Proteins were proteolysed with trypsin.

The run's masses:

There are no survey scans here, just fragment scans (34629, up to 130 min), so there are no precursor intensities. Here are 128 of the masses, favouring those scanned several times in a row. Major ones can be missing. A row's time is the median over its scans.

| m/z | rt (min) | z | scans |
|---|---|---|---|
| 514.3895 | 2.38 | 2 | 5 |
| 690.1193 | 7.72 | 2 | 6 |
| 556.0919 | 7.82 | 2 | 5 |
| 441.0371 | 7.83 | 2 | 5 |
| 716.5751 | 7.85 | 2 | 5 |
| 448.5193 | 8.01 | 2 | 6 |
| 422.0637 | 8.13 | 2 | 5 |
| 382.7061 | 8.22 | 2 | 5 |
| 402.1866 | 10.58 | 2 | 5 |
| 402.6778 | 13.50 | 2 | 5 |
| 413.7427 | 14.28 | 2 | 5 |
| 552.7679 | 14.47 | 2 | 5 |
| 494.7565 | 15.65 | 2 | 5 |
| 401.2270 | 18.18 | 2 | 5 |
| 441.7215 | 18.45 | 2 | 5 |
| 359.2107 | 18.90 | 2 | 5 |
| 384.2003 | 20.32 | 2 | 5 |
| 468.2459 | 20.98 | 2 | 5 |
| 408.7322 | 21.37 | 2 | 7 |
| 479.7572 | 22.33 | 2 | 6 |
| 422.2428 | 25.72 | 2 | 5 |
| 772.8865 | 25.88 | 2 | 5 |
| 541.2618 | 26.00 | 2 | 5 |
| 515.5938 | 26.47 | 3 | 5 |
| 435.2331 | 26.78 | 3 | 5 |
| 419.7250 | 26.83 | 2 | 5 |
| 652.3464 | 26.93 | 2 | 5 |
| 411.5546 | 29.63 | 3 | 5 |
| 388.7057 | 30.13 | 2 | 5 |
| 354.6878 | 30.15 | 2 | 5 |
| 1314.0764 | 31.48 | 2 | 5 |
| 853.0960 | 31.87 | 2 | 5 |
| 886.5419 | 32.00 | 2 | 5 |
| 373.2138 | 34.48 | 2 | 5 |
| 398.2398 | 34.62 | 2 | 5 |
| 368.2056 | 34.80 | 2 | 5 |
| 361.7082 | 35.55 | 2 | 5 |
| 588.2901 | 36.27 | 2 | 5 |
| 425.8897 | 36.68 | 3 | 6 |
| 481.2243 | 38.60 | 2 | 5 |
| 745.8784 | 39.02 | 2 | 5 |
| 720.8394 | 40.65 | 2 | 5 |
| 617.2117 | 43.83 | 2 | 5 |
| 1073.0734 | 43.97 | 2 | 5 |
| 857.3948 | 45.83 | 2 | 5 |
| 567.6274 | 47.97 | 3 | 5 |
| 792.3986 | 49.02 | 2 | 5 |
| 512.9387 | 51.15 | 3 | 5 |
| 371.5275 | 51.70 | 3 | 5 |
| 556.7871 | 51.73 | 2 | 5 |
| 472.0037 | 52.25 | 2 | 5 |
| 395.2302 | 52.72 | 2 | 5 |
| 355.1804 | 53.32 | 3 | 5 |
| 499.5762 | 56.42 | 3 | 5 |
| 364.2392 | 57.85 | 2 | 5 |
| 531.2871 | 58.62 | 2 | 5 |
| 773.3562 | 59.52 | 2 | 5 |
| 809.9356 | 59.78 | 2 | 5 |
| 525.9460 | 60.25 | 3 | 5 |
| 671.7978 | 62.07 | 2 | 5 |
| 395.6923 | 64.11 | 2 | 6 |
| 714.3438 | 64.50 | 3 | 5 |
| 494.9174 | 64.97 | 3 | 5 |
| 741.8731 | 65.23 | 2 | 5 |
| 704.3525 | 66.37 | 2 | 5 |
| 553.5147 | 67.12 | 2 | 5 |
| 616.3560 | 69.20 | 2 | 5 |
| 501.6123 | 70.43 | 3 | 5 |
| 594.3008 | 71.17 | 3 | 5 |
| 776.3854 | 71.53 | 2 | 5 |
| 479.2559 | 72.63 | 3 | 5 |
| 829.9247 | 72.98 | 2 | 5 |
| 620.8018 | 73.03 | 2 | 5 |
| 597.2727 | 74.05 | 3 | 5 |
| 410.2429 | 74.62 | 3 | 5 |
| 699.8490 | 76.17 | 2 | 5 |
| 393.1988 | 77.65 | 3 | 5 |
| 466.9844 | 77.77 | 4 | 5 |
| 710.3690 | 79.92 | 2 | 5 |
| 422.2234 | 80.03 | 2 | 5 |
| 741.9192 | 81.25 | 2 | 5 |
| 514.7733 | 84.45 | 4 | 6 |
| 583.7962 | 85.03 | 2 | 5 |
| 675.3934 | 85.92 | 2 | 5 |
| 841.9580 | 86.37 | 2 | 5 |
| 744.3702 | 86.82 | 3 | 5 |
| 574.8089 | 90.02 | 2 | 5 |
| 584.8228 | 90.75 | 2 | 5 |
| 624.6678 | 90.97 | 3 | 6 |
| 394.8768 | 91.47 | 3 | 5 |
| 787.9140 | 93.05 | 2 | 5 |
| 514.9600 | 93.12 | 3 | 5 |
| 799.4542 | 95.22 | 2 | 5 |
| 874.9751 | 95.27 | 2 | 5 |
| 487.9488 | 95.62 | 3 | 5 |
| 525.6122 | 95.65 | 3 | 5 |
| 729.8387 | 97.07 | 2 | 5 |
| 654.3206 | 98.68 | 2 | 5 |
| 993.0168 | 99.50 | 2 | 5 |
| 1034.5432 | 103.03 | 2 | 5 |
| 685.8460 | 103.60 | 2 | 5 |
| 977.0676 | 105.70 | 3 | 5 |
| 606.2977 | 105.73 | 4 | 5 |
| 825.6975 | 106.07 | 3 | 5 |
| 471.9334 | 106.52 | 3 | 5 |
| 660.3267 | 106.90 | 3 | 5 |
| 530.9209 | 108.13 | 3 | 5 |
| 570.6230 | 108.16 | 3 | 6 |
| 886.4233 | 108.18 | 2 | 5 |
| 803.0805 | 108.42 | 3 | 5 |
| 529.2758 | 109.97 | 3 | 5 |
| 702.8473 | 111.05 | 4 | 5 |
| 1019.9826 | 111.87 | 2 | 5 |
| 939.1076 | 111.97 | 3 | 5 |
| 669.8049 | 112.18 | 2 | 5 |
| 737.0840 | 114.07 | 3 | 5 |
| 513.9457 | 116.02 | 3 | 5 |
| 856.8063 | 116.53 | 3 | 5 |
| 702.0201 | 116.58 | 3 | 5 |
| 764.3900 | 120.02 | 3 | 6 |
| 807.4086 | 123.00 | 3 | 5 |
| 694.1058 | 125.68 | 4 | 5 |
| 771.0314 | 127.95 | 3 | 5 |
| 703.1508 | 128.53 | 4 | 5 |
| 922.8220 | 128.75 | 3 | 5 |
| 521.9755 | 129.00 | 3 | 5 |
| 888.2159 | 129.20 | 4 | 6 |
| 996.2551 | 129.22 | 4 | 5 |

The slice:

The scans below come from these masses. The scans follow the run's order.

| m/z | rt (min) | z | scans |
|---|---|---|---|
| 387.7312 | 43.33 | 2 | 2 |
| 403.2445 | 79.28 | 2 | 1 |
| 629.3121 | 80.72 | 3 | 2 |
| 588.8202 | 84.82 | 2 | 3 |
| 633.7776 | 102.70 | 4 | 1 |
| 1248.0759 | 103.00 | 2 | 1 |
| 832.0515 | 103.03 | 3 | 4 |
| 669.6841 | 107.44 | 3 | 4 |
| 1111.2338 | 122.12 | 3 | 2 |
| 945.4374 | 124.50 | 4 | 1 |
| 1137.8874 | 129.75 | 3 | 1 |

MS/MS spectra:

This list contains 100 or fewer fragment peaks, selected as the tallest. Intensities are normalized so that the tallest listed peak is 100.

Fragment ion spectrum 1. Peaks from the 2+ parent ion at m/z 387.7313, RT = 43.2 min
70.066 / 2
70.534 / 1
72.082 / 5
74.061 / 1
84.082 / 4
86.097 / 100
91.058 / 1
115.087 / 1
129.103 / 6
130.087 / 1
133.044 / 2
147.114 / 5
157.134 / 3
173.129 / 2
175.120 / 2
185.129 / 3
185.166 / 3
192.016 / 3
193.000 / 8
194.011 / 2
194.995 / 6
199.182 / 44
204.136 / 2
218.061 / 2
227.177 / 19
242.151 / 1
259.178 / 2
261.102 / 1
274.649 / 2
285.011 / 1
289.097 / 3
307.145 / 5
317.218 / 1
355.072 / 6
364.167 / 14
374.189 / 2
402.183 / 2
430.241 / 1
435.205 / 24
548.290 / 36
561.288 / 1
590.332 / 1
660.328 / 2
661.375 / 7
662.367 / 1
Peptide matches:
* LLIAGC(cam)K: 99%
Marked peaks: 147.114 y(1), 307.145 y(2), 364.167 y(3), 435.205 y(4), 548.290 y(5), 274.649 y(5)^2, 661.375 y(6), 227.177 b(2), 129.103 y(1)-18, 130.087 y(1)-17, 199.182 a(2), 157.134 internal IA-28, 185.129 internal IA, 218.061 internal GC(cam), 242.151 internal IAG, 289.097 internal AGC(cam), 402.183 internal IAGC(cam), 84.082 K-17 immonium, 86.097 L/I immonium, 133.044 C(cam) immonium

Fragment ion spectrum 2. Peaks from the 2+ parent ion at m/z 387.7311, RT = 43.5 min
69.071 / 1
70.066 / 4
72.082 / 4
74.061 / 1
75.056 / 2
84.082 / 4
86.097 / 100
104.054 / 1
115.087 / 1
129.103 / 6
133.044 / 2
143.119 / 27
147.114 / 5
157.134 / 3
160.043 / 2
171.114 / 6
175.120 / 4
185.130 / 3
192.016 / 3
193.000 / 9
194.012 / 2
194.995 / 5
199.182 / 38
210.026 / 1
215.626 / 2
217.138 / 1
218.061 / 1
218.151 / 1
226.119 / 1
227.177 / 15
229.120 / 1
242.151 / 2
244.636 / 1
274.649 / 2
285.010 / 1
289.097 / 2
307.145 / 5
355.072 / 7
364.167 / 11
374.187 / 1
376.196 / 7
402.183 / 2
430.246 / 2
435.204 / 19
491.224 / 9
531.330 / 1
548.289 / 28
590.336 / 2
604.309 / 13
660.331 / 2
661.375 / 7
The same precursor as scan 1 and at about the same time. Recurring here: that scan's b(2), y(1), y(2), y(3), y(4), y(5), y(5)^2 and y(6).
Peptide matches:
* LLIAGC(cam)K: 99%
Marked peaks: 147.114 y(1), 307.145 y(2), 364.167 y(3), 435.204 y(4), 548.289 y(5), 274.649 y(5)^2, 661.375 y(6), 227.177 b(2), 129.103 y(1)-18, 199.182 a(2), 157.134 internal IA-28, 185.130 internal IA, 218.061 internal GC(cam), 242.151 internal IAG, 289.097 internal AGC(cam), 402.183 internal IAGC(cam), 84.082 K-17 immonium, 86.097 L/I immonium, 133.044 C(cam) immonium

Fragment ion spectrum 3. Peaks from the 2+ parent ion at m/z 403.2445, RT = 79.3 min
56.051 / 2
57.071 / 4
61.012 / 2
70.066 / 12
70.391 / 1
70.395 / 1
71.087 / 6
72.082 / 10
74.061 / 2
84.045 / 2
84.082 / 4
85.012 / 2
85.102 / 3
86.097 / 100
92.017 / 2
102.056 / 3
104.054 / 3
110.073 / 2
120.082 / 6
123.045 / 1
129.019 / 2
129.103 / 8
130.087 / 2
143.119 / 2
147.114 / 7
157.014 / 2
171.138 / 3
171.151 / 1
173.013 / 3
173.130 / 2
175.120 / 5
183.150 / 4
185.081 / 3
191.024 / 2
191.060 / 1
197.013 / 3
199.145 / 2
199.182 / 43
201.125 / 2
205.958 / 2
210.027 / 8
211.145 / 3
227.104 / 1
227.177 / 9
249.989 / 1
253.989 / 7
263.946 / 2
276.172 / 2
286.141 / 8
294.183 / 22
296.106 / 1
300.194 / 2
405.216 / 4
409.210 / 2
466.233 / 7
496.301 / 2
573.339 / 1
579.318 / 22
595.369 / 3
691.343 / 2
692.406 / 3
Peptide matches:
* LIIGDFK: 95%
Marked peaks: 147.114 y(1), 294.183 y(2), 409.210 y(3), 466.233 y(4), 579.318 y(5), 692.406 y(6), 227.177 b(2), 129.103 y(1)-18, 130.087 y(1)-17, 276.172 y(2)-18, 199.182 a(2), 286.141 internal IGD, 84.082 K-17 immonium, 86.097 L/I immonium, 120.082 F immonium

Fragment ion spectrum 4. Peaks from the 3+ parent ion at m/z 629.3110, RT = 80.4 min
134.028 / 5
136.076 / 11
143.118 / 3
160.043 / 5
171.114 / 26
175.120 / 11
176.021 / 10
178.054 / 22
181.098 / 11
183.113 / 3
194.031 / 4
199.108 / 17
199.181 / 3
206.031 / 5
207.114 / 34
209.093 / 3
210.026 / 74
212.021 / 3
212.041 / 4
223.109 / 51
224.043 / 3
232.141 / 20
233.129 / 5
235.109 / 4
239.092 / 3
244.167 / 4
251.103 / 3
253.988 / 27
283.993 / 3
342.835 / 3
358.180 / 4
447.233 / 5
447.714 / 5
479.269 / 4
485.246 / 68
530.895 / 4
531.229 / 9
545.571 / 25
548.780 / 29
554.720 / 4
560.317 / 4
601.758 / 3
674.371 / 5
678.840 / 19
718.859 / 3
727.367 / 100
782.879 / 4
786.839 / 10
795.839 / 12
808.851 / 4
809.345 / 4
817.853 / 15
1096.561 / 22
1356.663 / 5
Peptide matches:
* SFPTPPYPSTHNLGTNR: 99%
Marked peaks: 175.120 y(1), 447.233 y(4), 560.317 y(5), 1096.561 y(10), 548.780 y(10)^2, 1356.663 y(12), 678.840 y(12)^2, 727.367 y(13)^2, 235.109 b(2), 718.859 y(13)-17^2, 207.114 a(2), 358.180 internal PPY, 136.076 Y immonium

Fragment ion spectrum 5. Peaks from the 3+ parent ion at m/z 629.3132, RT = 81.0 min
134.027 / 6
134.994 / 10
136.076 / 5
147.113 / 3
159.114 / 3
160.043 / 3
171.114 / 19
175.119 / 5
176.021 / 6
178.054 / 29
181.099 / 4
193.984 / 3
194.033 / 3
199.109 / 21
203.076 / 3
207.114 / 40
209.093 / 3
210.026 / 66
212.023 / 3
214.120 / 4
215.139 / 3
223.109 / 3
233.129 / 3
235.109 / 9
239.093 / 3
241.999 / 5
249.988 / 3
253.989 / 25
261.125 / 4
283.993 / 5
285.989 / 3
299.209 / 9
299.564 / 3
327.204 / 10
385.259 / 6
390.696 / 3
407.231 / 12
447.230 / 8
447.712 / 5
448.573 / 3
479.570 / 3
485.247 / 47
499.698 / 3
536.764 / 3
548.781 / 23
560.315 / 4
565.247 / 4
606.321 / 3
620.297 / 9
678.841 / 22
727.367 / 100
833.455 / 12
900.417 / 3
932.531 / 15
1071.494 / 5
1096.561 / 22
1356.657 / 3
The same precursor as scan 4. Recurring here: that scan's y(1), y(4), y(5), y(10), y(10)^2, y(12), y(12)^2 and y(13)^2.
Peptide matches:
* SFPTPPYPSTHNLGTNR: 90%
Marked peaks: 175.119 y(1), 447.230 y(4), 560.315 y(5), 1096.561 y(10), 548.781 y(10)^2, 1356.657 y(12), 678.841 y(12)^2, 727.367 y(13)^2, 235.109 b(2), 207.114 a(2), 136.076 Y immonium
Probably mixed in: GVGLVNIAQPYK, 2+, precursor 629.86. Ions: 147.113 y(1), 214.120 b(3), 327.204 b(4), 407.231 y(3), 833.455 y(7), 932.531 y(8)

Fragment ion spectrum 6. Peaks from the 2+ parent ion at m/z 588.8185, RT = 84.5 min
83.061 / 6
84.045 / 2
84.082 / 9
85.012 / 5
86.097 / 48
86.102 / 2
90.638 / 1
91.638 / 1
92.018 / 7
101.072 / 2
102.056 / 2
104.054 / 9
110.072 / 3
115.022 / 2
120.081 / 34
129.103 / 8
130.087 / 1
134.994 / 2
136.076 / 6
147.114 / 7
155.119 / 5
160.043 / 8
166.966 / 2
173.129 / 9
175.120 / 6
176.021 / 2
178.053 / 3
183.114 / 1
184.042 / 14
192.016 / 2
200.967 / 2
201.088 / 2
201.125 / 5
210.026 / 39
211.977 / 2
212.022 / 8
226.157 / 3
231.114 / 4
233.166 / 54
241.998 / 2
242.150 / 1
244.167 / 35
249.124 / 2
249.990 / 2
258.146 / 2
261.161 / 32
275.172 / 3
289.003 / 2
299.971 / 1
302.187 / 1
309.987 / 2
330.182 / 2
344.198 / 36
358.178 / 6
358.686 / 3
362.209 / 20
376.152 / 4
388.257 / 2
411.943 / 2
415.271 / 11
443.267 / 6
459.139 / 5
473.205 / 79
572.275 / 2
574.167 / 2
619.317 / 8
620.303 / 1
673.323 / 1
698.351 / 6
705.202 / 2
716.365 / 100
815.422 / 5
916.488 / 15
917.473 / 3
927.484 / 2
Peptide matches:
* LFTVPPYDPK: 99%
Marked peaks: 147.114 y(1), 244.167 y(2), 619.317 y(5), 716.365 y(6), 358.686 y(6)^2, 916.488 y(8), 261.161 b(2), 362.209 b(3), 129.103 y(1)-18, 130.087 y(1)-17, 226.157 y(2)-18, 698.351 y(6)-18, 344.198 b(3)-18, 443.267 b(4)-18, 233.166 a(2), 173.129 internal TV-28, 183.114 internal TV-18, 201.125 internal TV, 231.114 internal FT-18, 249.124 internal FT, 358.178 internal PPY, 376.152 internal PYD, 473.205 internal PPYD, 84.082 K-17 immonium, 86.097 L/I immonium, 120.081 F immonium, 136.076 Y immonium

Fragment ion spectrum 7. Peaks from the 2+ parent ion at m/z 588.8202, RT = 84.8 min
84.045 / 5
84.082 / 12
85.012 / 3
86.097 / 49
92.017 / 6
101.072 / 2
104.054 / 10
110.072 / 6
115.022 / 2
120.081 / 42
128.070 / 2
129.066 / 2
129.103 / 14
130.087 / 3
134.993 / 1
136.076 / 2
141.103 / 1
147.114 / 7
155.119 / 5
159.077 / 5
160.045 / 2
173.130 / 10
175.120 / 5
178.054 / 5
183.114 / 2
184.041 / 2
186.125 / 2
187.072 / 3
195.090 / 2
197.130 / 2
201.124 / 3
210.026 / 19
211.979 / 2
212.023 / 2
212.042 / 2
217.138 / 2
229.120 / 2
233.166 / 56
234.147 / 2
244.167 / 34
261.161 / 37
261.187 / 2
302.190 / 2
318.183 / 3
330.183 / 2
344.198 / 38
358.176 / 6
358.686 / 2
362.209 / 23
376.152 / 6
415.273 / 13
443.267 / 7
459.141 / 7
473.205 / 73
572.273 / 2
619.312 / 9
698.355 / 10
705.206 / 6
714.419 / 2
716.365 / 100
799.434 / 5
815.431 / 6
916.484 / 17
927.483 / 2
Same precursor as scan 6 and at about the same time. Shared peaks include that scan's b(2), b(3), y(1), y(2), y(5), y(6), y(6)^2 and y(8).
Peptide matches:
* LFTVPPYDPK: 99%
Marked peaks: 147.114 y(1), 244.167 y(2), 619.312 y(5), 716.365 y(6), 358.686 y(6)^2, 815.431 y(7), 916.484 y(8), 261.161 b(2), 362.209 b(3), 129.103 y(1)-18, 130.087 y(1)-17, 698.355 y(6)-18, 344.198 b(3)-18, 443.267 b(4)-18, 233.166 a(2), 173.130 internal TV-28, 183.114 internal TV-18, 197.130 internal VP, 201.124 internal TV, 358.176 internal PPY, 376.152 internal PYD, 473.205 internal PPYD, 84.082 K-17 immonium, 86.097 L/I immonium, 120.081 F immonium, 136.076 Y immonium

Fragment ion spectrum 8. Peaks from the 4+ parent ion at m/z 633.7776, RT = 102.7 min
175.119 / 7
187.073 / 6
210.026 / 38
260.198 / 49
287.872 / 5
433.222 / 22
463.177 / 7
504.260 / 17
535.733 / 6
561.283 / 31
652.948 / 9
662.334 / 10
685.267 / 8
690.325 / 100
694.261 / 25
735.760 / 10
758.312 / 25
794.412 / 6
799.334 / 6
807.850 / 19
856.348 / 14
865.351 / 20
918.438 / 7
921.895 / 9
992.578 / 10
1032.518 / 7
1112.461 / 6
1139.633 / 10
Peptide matches:
* RFEAGELDSNDDIPTEQMADLK + a calcium ion in place of two protons (+37.947 Da) (site open): 40%
Marked peaks: 260.198 y(2), 1032.518 y(9), 807.850 y(14)^2, 865.351 y(15)^2, 921.895 y(16)^2, 433.222 b(3), 504.260 b(4), 561.283 b(5), 690.325 b(6), 918.438 b(8), 694.261 b(12)^2, 799.334 b(14)^2, 856.348 y(15)-18^2, 685.267 b(12)-18^2, 662.334 a(6), 187.073 internal GE

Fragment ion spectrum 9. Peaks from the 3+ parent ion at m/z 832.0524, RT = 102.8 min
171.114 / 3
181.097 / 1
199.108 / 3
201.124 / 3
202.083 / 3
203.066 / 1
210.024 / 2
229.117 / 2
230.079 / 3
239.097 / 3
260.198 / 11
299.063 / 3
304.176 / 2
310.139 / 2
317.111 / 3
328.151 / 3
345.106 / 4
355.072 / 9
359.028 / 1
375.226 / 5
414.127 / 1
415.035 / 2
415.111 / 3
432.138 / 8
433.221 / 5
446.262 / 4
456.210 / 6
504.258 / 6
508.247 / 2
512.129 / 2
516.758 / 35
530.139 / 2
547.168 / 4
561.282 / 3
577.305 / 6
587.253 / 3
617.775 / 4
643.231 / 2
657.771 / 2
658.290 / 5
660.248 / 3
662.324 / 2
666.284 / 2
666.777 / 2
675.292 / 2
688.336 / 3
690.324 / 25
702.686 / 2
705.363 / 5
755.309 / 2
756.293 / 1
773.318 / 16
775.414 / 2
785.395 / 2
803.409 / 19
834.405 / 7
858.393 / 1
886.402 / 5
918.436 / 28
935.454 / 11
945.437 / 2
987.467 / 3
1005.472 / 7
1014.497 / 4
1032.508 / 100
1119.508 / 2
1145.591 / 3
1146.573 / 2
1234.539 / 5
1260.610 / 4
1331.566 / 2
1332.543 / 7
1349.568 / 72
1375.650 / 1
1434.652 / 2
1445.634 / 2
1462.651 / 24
Peptide matches:
* RFEAGELDSNDDIPTEQMADLK: 99%
Marked peaks: 260.198 y(2), 375.226 y(3), 446.262 y(4), 577.305 y(5), 705.363 y(6), 834.405 y(7), 935.454 y(8), 1032.508 y(9), 516.758 y(9)^2, 1145.591 y(10), 1260.610 y(11), 1375.650 y(12), 304.176 b(2), 433.221 b(3), 504.258 b(4), 561.282 b(5), 690.324 b(6), 803.409 b(7), 918.436 b(8), 1005.472 b(9), 1119.508 b(10), 1234.539 b(11), 617.775 b(11)^2, 1349.568 b(12), 675.292 b(12)^2, 1462.651 b(13), 1014.497 y(9)-18, 508.247 y(9)-17^2, 785.395 b(7)-18, 987.467 b(9)-18, 1331.566 b(12)-18, 1332.543 b(12)-17, 666.284 b(12)-18^2, 666.777 b(12)-17^2, 1445.634 b(13)-17, 886.402 b(16)-18^2, 775.414 a(7), 1434.652 a(13), 171.114 internal PT-28, 181.097 internal PT-18, 199.108 internal PT, 201.124 internal LD-28, 202.083 internal SN, 203.066 internal DS, 229.117 internal LD, 230.079 internal ND, 310.139 internal PTE-18, 317.111 internal DSN, 328.151 internal PTE, 345.106 internal NDD, 432.138 internal DSND, 456.210 internal PTEQ, 587.253 internal PTEQM, 658.290 internal PTEQMA

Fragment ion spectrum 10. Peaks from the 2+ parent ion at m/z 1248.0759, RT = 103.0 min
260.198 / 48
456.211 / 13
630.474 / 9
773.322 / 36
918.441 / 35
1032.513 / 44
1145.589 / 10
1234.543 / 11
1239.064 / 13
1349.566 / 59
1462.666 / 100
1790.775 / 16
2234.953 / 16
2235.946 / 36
Peptide matches:
* RFEAGELDSNDDIPTEQMADLK picked at isotope +1: 60%
Marked peaks: 260.198 y(2), 1032.513 y(9), 1145.589 y(10), 918.441 b(8), 1234.543 b(11), 1349.566 b(12), 1462.666 b(13), 2234.953 b(20), 1239.064 parent-17^2, 456.211 internal PTEQ, 2235.946 b(20) iso1

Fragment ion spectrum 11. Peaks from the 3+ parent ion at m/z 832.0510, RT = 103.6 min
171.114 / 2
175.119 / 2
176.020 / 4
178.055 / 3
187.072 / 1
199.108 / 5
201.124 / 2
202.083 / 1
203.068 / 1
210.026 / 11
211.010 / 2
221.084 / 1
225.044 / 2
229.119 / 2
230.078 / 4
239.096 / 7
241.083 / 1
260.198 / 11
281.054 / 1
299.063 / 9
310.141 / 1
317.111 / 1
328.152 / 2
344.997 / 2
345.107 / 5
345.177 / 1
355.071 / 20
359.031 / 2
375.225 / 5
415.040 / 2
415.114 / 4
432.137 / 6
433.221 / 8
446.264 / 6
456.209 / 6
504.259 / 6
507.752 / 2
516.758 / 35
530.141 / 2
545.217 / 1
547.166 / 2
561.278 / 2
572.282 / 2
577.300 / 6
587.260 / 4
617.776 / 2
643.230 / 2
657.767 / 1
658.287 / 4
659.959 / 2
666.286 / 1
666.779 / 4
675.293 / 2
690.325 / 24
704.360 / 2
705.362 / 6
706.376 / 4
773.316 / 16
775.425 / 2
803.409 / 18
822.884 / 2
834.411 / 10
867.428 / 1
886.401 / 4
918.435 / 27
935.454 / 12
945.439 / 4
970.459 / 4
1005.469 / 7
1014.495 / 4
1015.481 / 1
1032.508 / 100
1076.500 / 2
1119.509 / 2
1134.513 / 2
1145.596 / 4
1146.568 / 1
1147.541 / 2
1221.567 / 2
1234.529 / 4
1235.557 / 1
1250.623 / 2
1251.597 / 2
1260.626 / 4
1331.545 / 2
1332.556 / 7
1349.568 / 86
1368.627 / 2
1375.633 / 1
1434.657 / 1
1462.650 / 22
The same precursor as scan 9. The peaks in common include that scan's y(5), y(6), y(7), y(8), y(9), y(9)^2, y(10) and y(11).
Peptide matches:
* RFEAGELDSNDDIPTEQMADLK: 99%
Marked peaks: 260.198 y(2), 375.225 y(3), 446.264 y(4), 577.300 y(5), 705.362 y(6), 834.411 y(7), 935.454 y(8), 1032.508 y(9), 516.758 y(9)^2, 1145.596 y(10), 1260.626 y(11), 433.221 b(3), 504.259 b(4), 561.278 b(5), 690.325 b(6), 803.409 b(7), 918.435 b(8), 1005.469 b(9), 1119.509 b(10), 1234.529 b(11), 617.776 b(11)^2, 1349.568 b(12), 675.293 b(12)^2, 1462.650 b(13), 1014.495 y(9)-18, 1015.481 y(9)-17, 507.752 y(9)-18^2, 1331.545 b(12)-18, 666.286 b(12)-18^2, 666.779 b(12)-17^2, 886.401 b(16)-18^2, 1434.657 a(13), 171.114 internal PT-28, 187.072 internal GE, 199.108 internal PT, 201.124 internal LD-28, 202.083 internal SN, 203.068 internal DS, 229.119 internal LD, 230.078 internal ND, 310.141 internal PTE-18, 317.111 internal DSN, 328.152 internal PTE, 345.107 internal NDD, 432.137 internal DSND, 456.209 internal PTEQ, 658.287 internal PTEQMA

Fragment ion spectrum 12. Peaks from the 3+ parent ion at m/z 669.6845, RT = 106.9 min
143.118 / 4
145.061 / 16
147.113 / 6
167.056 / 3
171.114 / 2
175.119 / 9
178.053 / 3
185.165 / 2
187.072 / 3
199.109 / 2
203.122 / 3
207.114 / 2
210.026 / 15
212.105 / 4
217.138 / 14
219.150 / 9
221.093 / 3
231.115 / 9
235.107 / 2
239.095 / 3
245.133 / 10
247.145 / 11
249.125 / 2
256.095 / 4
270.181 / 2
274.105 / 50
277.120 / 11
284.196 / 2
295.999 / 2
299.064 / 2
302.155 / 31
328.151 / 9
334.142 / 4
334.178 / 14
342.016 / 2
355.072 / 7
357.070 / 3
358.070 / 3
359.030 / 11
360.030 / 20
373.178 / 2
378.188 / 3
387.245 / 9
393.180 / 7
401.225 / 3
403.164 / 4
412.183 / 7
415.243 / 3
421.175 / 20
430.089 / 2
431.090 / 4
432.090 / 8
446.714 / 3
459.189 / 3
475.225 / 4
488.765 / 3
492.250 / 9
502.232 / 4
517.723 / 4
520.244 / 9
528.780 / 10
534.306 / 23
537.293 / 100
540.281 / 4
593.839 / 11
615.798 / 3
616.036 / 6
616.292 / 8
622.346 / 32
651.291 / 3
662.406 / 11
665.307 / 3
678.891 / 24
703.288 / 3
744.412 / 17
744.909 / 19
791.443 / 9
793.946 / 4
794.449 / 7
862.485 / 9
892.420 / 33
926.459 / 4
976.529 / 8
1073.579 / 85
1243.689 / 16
Peptide matches:
* SGEFVMIGLPNAEKPVYR: 99%
Marked peaks: 175.119 y(1), 534.306 y(4), 662.406 y(5), 791.443 y(6), 862.485 y(7), 976.529 y(8), 488.765 y(8)^2, 1073.579 y(9), 537.293 y(9)^2, 593.839 y(10)^2, 1243.689 y(11), 622.346 y(11)^2, 678.891 y(12)^2, 744.412 y(13)^2, 793.946 y(14)^2, 145.061 b(2), 274.105 b(3), 421.175 b(4), 520.244 b(5), 651.291 b(6), 528.780 y(9)-17^2, 256.095 b(3)-18, 403.164 b(4)-18, 502.232 b(5)-18, 393.180 a(4), 492.250 a(5), 143.118 internal IG-28, 171.114 internal IG, 187.072 internal GE, 212.105 internal PN, 217.138 internal MI-28, 219.150 internal FV-28, 245.133 internal MI, 247.145 internal FV, 249.125 internal EF-28, 277.120 internal EF, 284.196 internal IGL, 302.155 internal MIG, 334.142 internal GEF, 378.188 internal FVM, 401.225 internal VMIG, 412.183 internal PNAE, 415.243 internal MIGL, 540.281 internal PNAEK, 744.909 y(13)^2 iso1, 794.449 y(14)^2 iso1

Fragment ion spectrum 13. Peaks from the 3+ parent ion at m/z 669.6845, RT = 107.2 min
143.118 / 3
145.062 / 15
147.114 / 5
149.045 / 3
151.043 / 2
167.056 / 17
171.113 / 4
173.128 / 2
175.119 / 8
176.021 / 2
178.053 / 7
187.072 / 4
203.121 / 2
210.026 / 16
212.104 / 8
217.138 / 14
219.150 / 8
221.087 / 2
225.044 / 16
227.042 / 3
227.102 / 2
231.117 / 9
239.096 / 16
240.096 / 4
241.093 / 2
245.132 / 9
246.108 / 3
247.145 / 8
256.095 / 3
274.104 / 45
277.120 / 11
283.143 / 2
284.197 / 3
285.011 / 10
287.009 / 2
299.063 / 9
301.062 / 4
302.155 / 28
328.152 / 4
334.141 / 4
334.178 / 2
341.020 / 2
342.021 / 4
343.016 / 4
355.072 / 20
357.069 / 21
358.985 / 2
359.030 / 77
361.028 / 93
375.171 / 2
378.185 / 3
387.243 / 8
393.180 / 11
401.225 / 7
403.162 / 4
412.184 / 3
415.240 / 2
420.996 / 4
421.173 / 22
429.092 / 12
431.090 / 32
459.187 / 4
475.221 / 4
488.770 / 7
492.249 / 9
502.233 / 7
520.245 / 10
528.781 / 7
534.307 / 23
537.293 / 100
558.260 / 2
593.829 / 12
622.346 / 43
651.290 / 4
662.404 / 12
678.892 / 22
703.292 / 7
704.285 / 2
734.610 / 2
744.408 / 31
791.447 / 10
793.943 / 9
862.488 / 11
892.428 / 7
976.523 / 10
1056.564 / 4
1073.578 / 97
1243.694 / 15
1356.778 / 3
Same precursor as scan 12 and at about the same time. Recurring here: that scan's y(9), y(9)^2, y(10)^2, y(11), y(11)^2, y(12)^2, y(13)^2 and y(14)^2.
Peptide matches:
* SGEFVMIGLPNAEKPVYR: 99%
Marked peaks: 175.119 y(1), 534.307 y(4), 662.404 y(5), 791.447 y(6), 862.488 y(7), 976.523 y(8), 488.770 y(8)^2, 1073.578 y(9), 537.293 y(9)^2, 593.829 y(10)^2, 1243.694 y(11), 622.346 y(11)^2, 1356.778 y(12), 678.892 y(12)^2, 744.408 y(13)^2, 793.943 y(14)^2, 145.062 b(2), 274.104 b(3), 421.173 b(4), 520.245 b(5), 651.290 b(6), 1056.564 y(9)-17, 528.781 y(9)-17^2, 256.095 b(3)-18, 403.162 b(4)-18, 502.233 b(5)-18, 246.108 a(3), 393.180 a(4), 492.249 a(5), 143.118 internal IG-28, 171.113 internal IG, 187.072 internal GE, 203.121 internal VM-28, 212.104 internal PN, 217.138 internal MI-28, 219.150 internal FV-28, 231.117 internal VM, 245.132 internal MI, 247.145 internal FV, 277.120 internal EF, 283.143 internal PNA, 284.197 internal IGL, 302.155 internal MIG, 334.141 internal GEF, 378.185 internal FVM, 401.225 internal VMIG, 412.184 internal PNAE, 415.240 internal MIGL

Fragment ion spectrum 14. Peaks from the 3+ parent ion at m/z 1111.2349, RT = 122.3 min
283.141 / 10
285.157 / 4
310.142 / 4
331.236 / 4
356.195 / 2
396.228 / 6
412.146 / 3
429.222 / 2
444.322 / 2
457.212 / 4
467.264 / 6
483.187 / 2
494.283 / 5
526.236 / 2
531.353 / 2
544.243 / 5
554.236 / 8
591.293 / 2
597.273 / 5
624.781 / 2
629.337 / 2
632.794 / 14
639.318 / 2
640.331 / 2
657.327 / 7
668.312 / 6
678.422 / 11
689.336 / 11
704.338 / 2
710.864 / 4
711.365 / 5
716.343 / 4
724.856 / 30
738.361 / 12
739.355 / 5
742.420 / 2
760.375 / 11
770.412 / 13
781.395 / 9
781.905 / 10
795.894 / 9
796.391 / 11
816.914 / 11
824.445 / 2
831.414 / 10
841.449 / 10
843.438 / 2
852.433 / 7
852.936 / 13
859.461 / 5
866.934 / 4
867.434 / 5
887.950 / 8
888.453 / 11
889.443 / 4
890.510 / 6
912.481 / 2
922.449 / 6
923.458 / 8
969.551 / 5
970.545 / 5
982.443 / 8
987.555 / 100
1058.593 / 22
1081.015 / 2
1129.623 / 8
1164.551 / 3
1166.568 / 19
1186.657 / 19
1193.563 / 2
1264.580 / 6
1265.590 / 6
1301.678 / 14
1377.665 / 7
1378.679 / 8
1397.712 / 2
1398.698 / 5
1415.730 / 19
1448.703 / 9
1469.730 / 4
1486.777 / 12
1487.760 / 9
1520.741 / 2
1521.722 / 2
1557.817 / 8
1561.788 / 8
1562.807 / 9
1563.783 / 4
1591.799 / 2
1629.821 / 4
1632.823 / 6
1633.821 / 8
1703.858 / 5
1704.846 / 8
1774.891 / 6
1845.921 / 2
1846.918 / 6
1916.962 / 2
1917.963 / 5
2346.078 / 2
Peptide matches: not identified

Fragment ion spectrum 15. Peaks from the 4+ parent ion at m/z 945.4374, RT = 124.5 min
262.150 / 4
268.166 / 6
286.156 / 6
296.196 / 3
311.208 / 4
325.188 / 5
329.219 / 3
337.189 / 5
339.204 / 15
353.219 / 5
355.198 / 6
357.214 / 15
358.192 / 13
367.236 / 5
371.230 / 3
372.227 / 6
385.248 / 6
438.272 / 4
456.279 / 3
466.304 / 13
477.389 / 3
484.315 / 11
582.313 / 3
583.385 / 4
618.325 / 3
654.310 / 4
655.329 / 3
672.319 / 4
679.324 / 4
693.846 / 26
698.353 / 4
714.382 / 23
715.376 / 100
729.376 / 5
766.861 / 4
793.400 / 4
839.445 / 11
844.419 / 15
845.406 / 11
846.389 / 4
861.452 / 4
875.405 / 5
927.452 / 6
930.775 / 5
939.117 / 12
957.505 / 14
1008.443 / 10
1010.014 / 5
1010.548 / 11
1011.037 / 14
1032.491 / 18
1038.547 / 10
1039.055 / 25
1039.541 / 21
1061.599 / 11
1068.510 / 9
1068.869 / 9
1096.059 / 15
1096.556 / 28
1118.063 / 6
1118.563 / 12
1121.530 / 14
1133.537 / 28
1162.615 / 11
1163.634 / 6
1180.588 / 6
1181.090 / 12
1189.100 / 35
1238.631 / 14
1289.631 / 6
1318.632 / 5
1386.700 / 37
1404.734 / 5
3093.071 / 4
Peptide matches: not identified

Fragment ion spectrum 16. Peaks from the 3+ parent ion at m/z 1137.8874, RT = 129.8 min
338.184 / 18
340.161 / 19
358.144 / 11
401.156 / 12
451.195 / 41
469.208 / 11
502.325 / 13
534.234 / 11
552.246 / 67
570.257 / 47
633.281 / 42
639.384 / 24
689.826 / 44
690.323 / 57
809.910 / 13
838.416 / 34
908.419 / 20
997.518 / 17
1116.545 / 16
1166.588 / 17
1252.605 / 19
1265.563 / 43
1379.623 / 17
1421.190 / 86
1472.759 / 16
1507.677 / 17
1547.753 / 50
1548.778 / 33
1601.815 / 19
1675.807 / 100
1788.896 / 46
Peptide matches:
* EPGGQTPGPSPMELMLIGAGGC(cam)SAYDVVHILEK picked at isotope +1: 90%
Marked peaks: 502.325 y(4), 639.384 y(5), 1547.753 y(14), 809.910 y(15)^2, 1675.807 y(16), 838.416 y(16)^2, 1788.896 y(17), 1421.190 y(27)^2, 469.208 b(5), 570.257 b(6), 908.419 b(10), 1265.563 b(13), 451.195 b(5)-18, 552.246 b(6)-18, 340.161 internal PGGQ, 358.144 internal PME

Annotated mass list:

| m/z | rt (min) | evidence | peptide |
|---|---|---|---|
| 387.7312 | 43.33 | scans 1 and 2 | LLIAGC(cam)K |
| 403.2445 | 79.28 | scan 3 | LIIGDFK |
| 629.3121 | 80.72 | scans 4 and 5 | SFPTPPYPSTHNLGTNR |
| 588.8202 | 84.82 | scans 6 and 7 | LFTVPPYDPK |
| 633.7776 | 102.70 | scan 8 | RFEAGELDSNDDIPTEQMADLK with a calcium ion in place of two protons (+37.947 Da) (unlocalised) (only a guess) |
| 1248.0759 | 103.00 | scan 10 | RFEAGELDSNDDIPTEQMADLK picked at isotope +1 (uncertain) |
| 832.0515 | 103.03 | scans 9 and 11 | RFEAGELDSNDDIPTEQMADLK |
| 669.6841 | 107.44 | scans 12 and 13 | SGEFVMIGLPNAEKPVYR |
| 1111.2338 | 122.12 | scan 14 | no label |
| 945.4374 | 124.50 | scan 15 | no label |
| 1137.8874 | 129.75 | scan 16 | EPGGQTPGPSPMELMLIGAGGC(cam)SAYDVVHILEK picked at isotope +1 |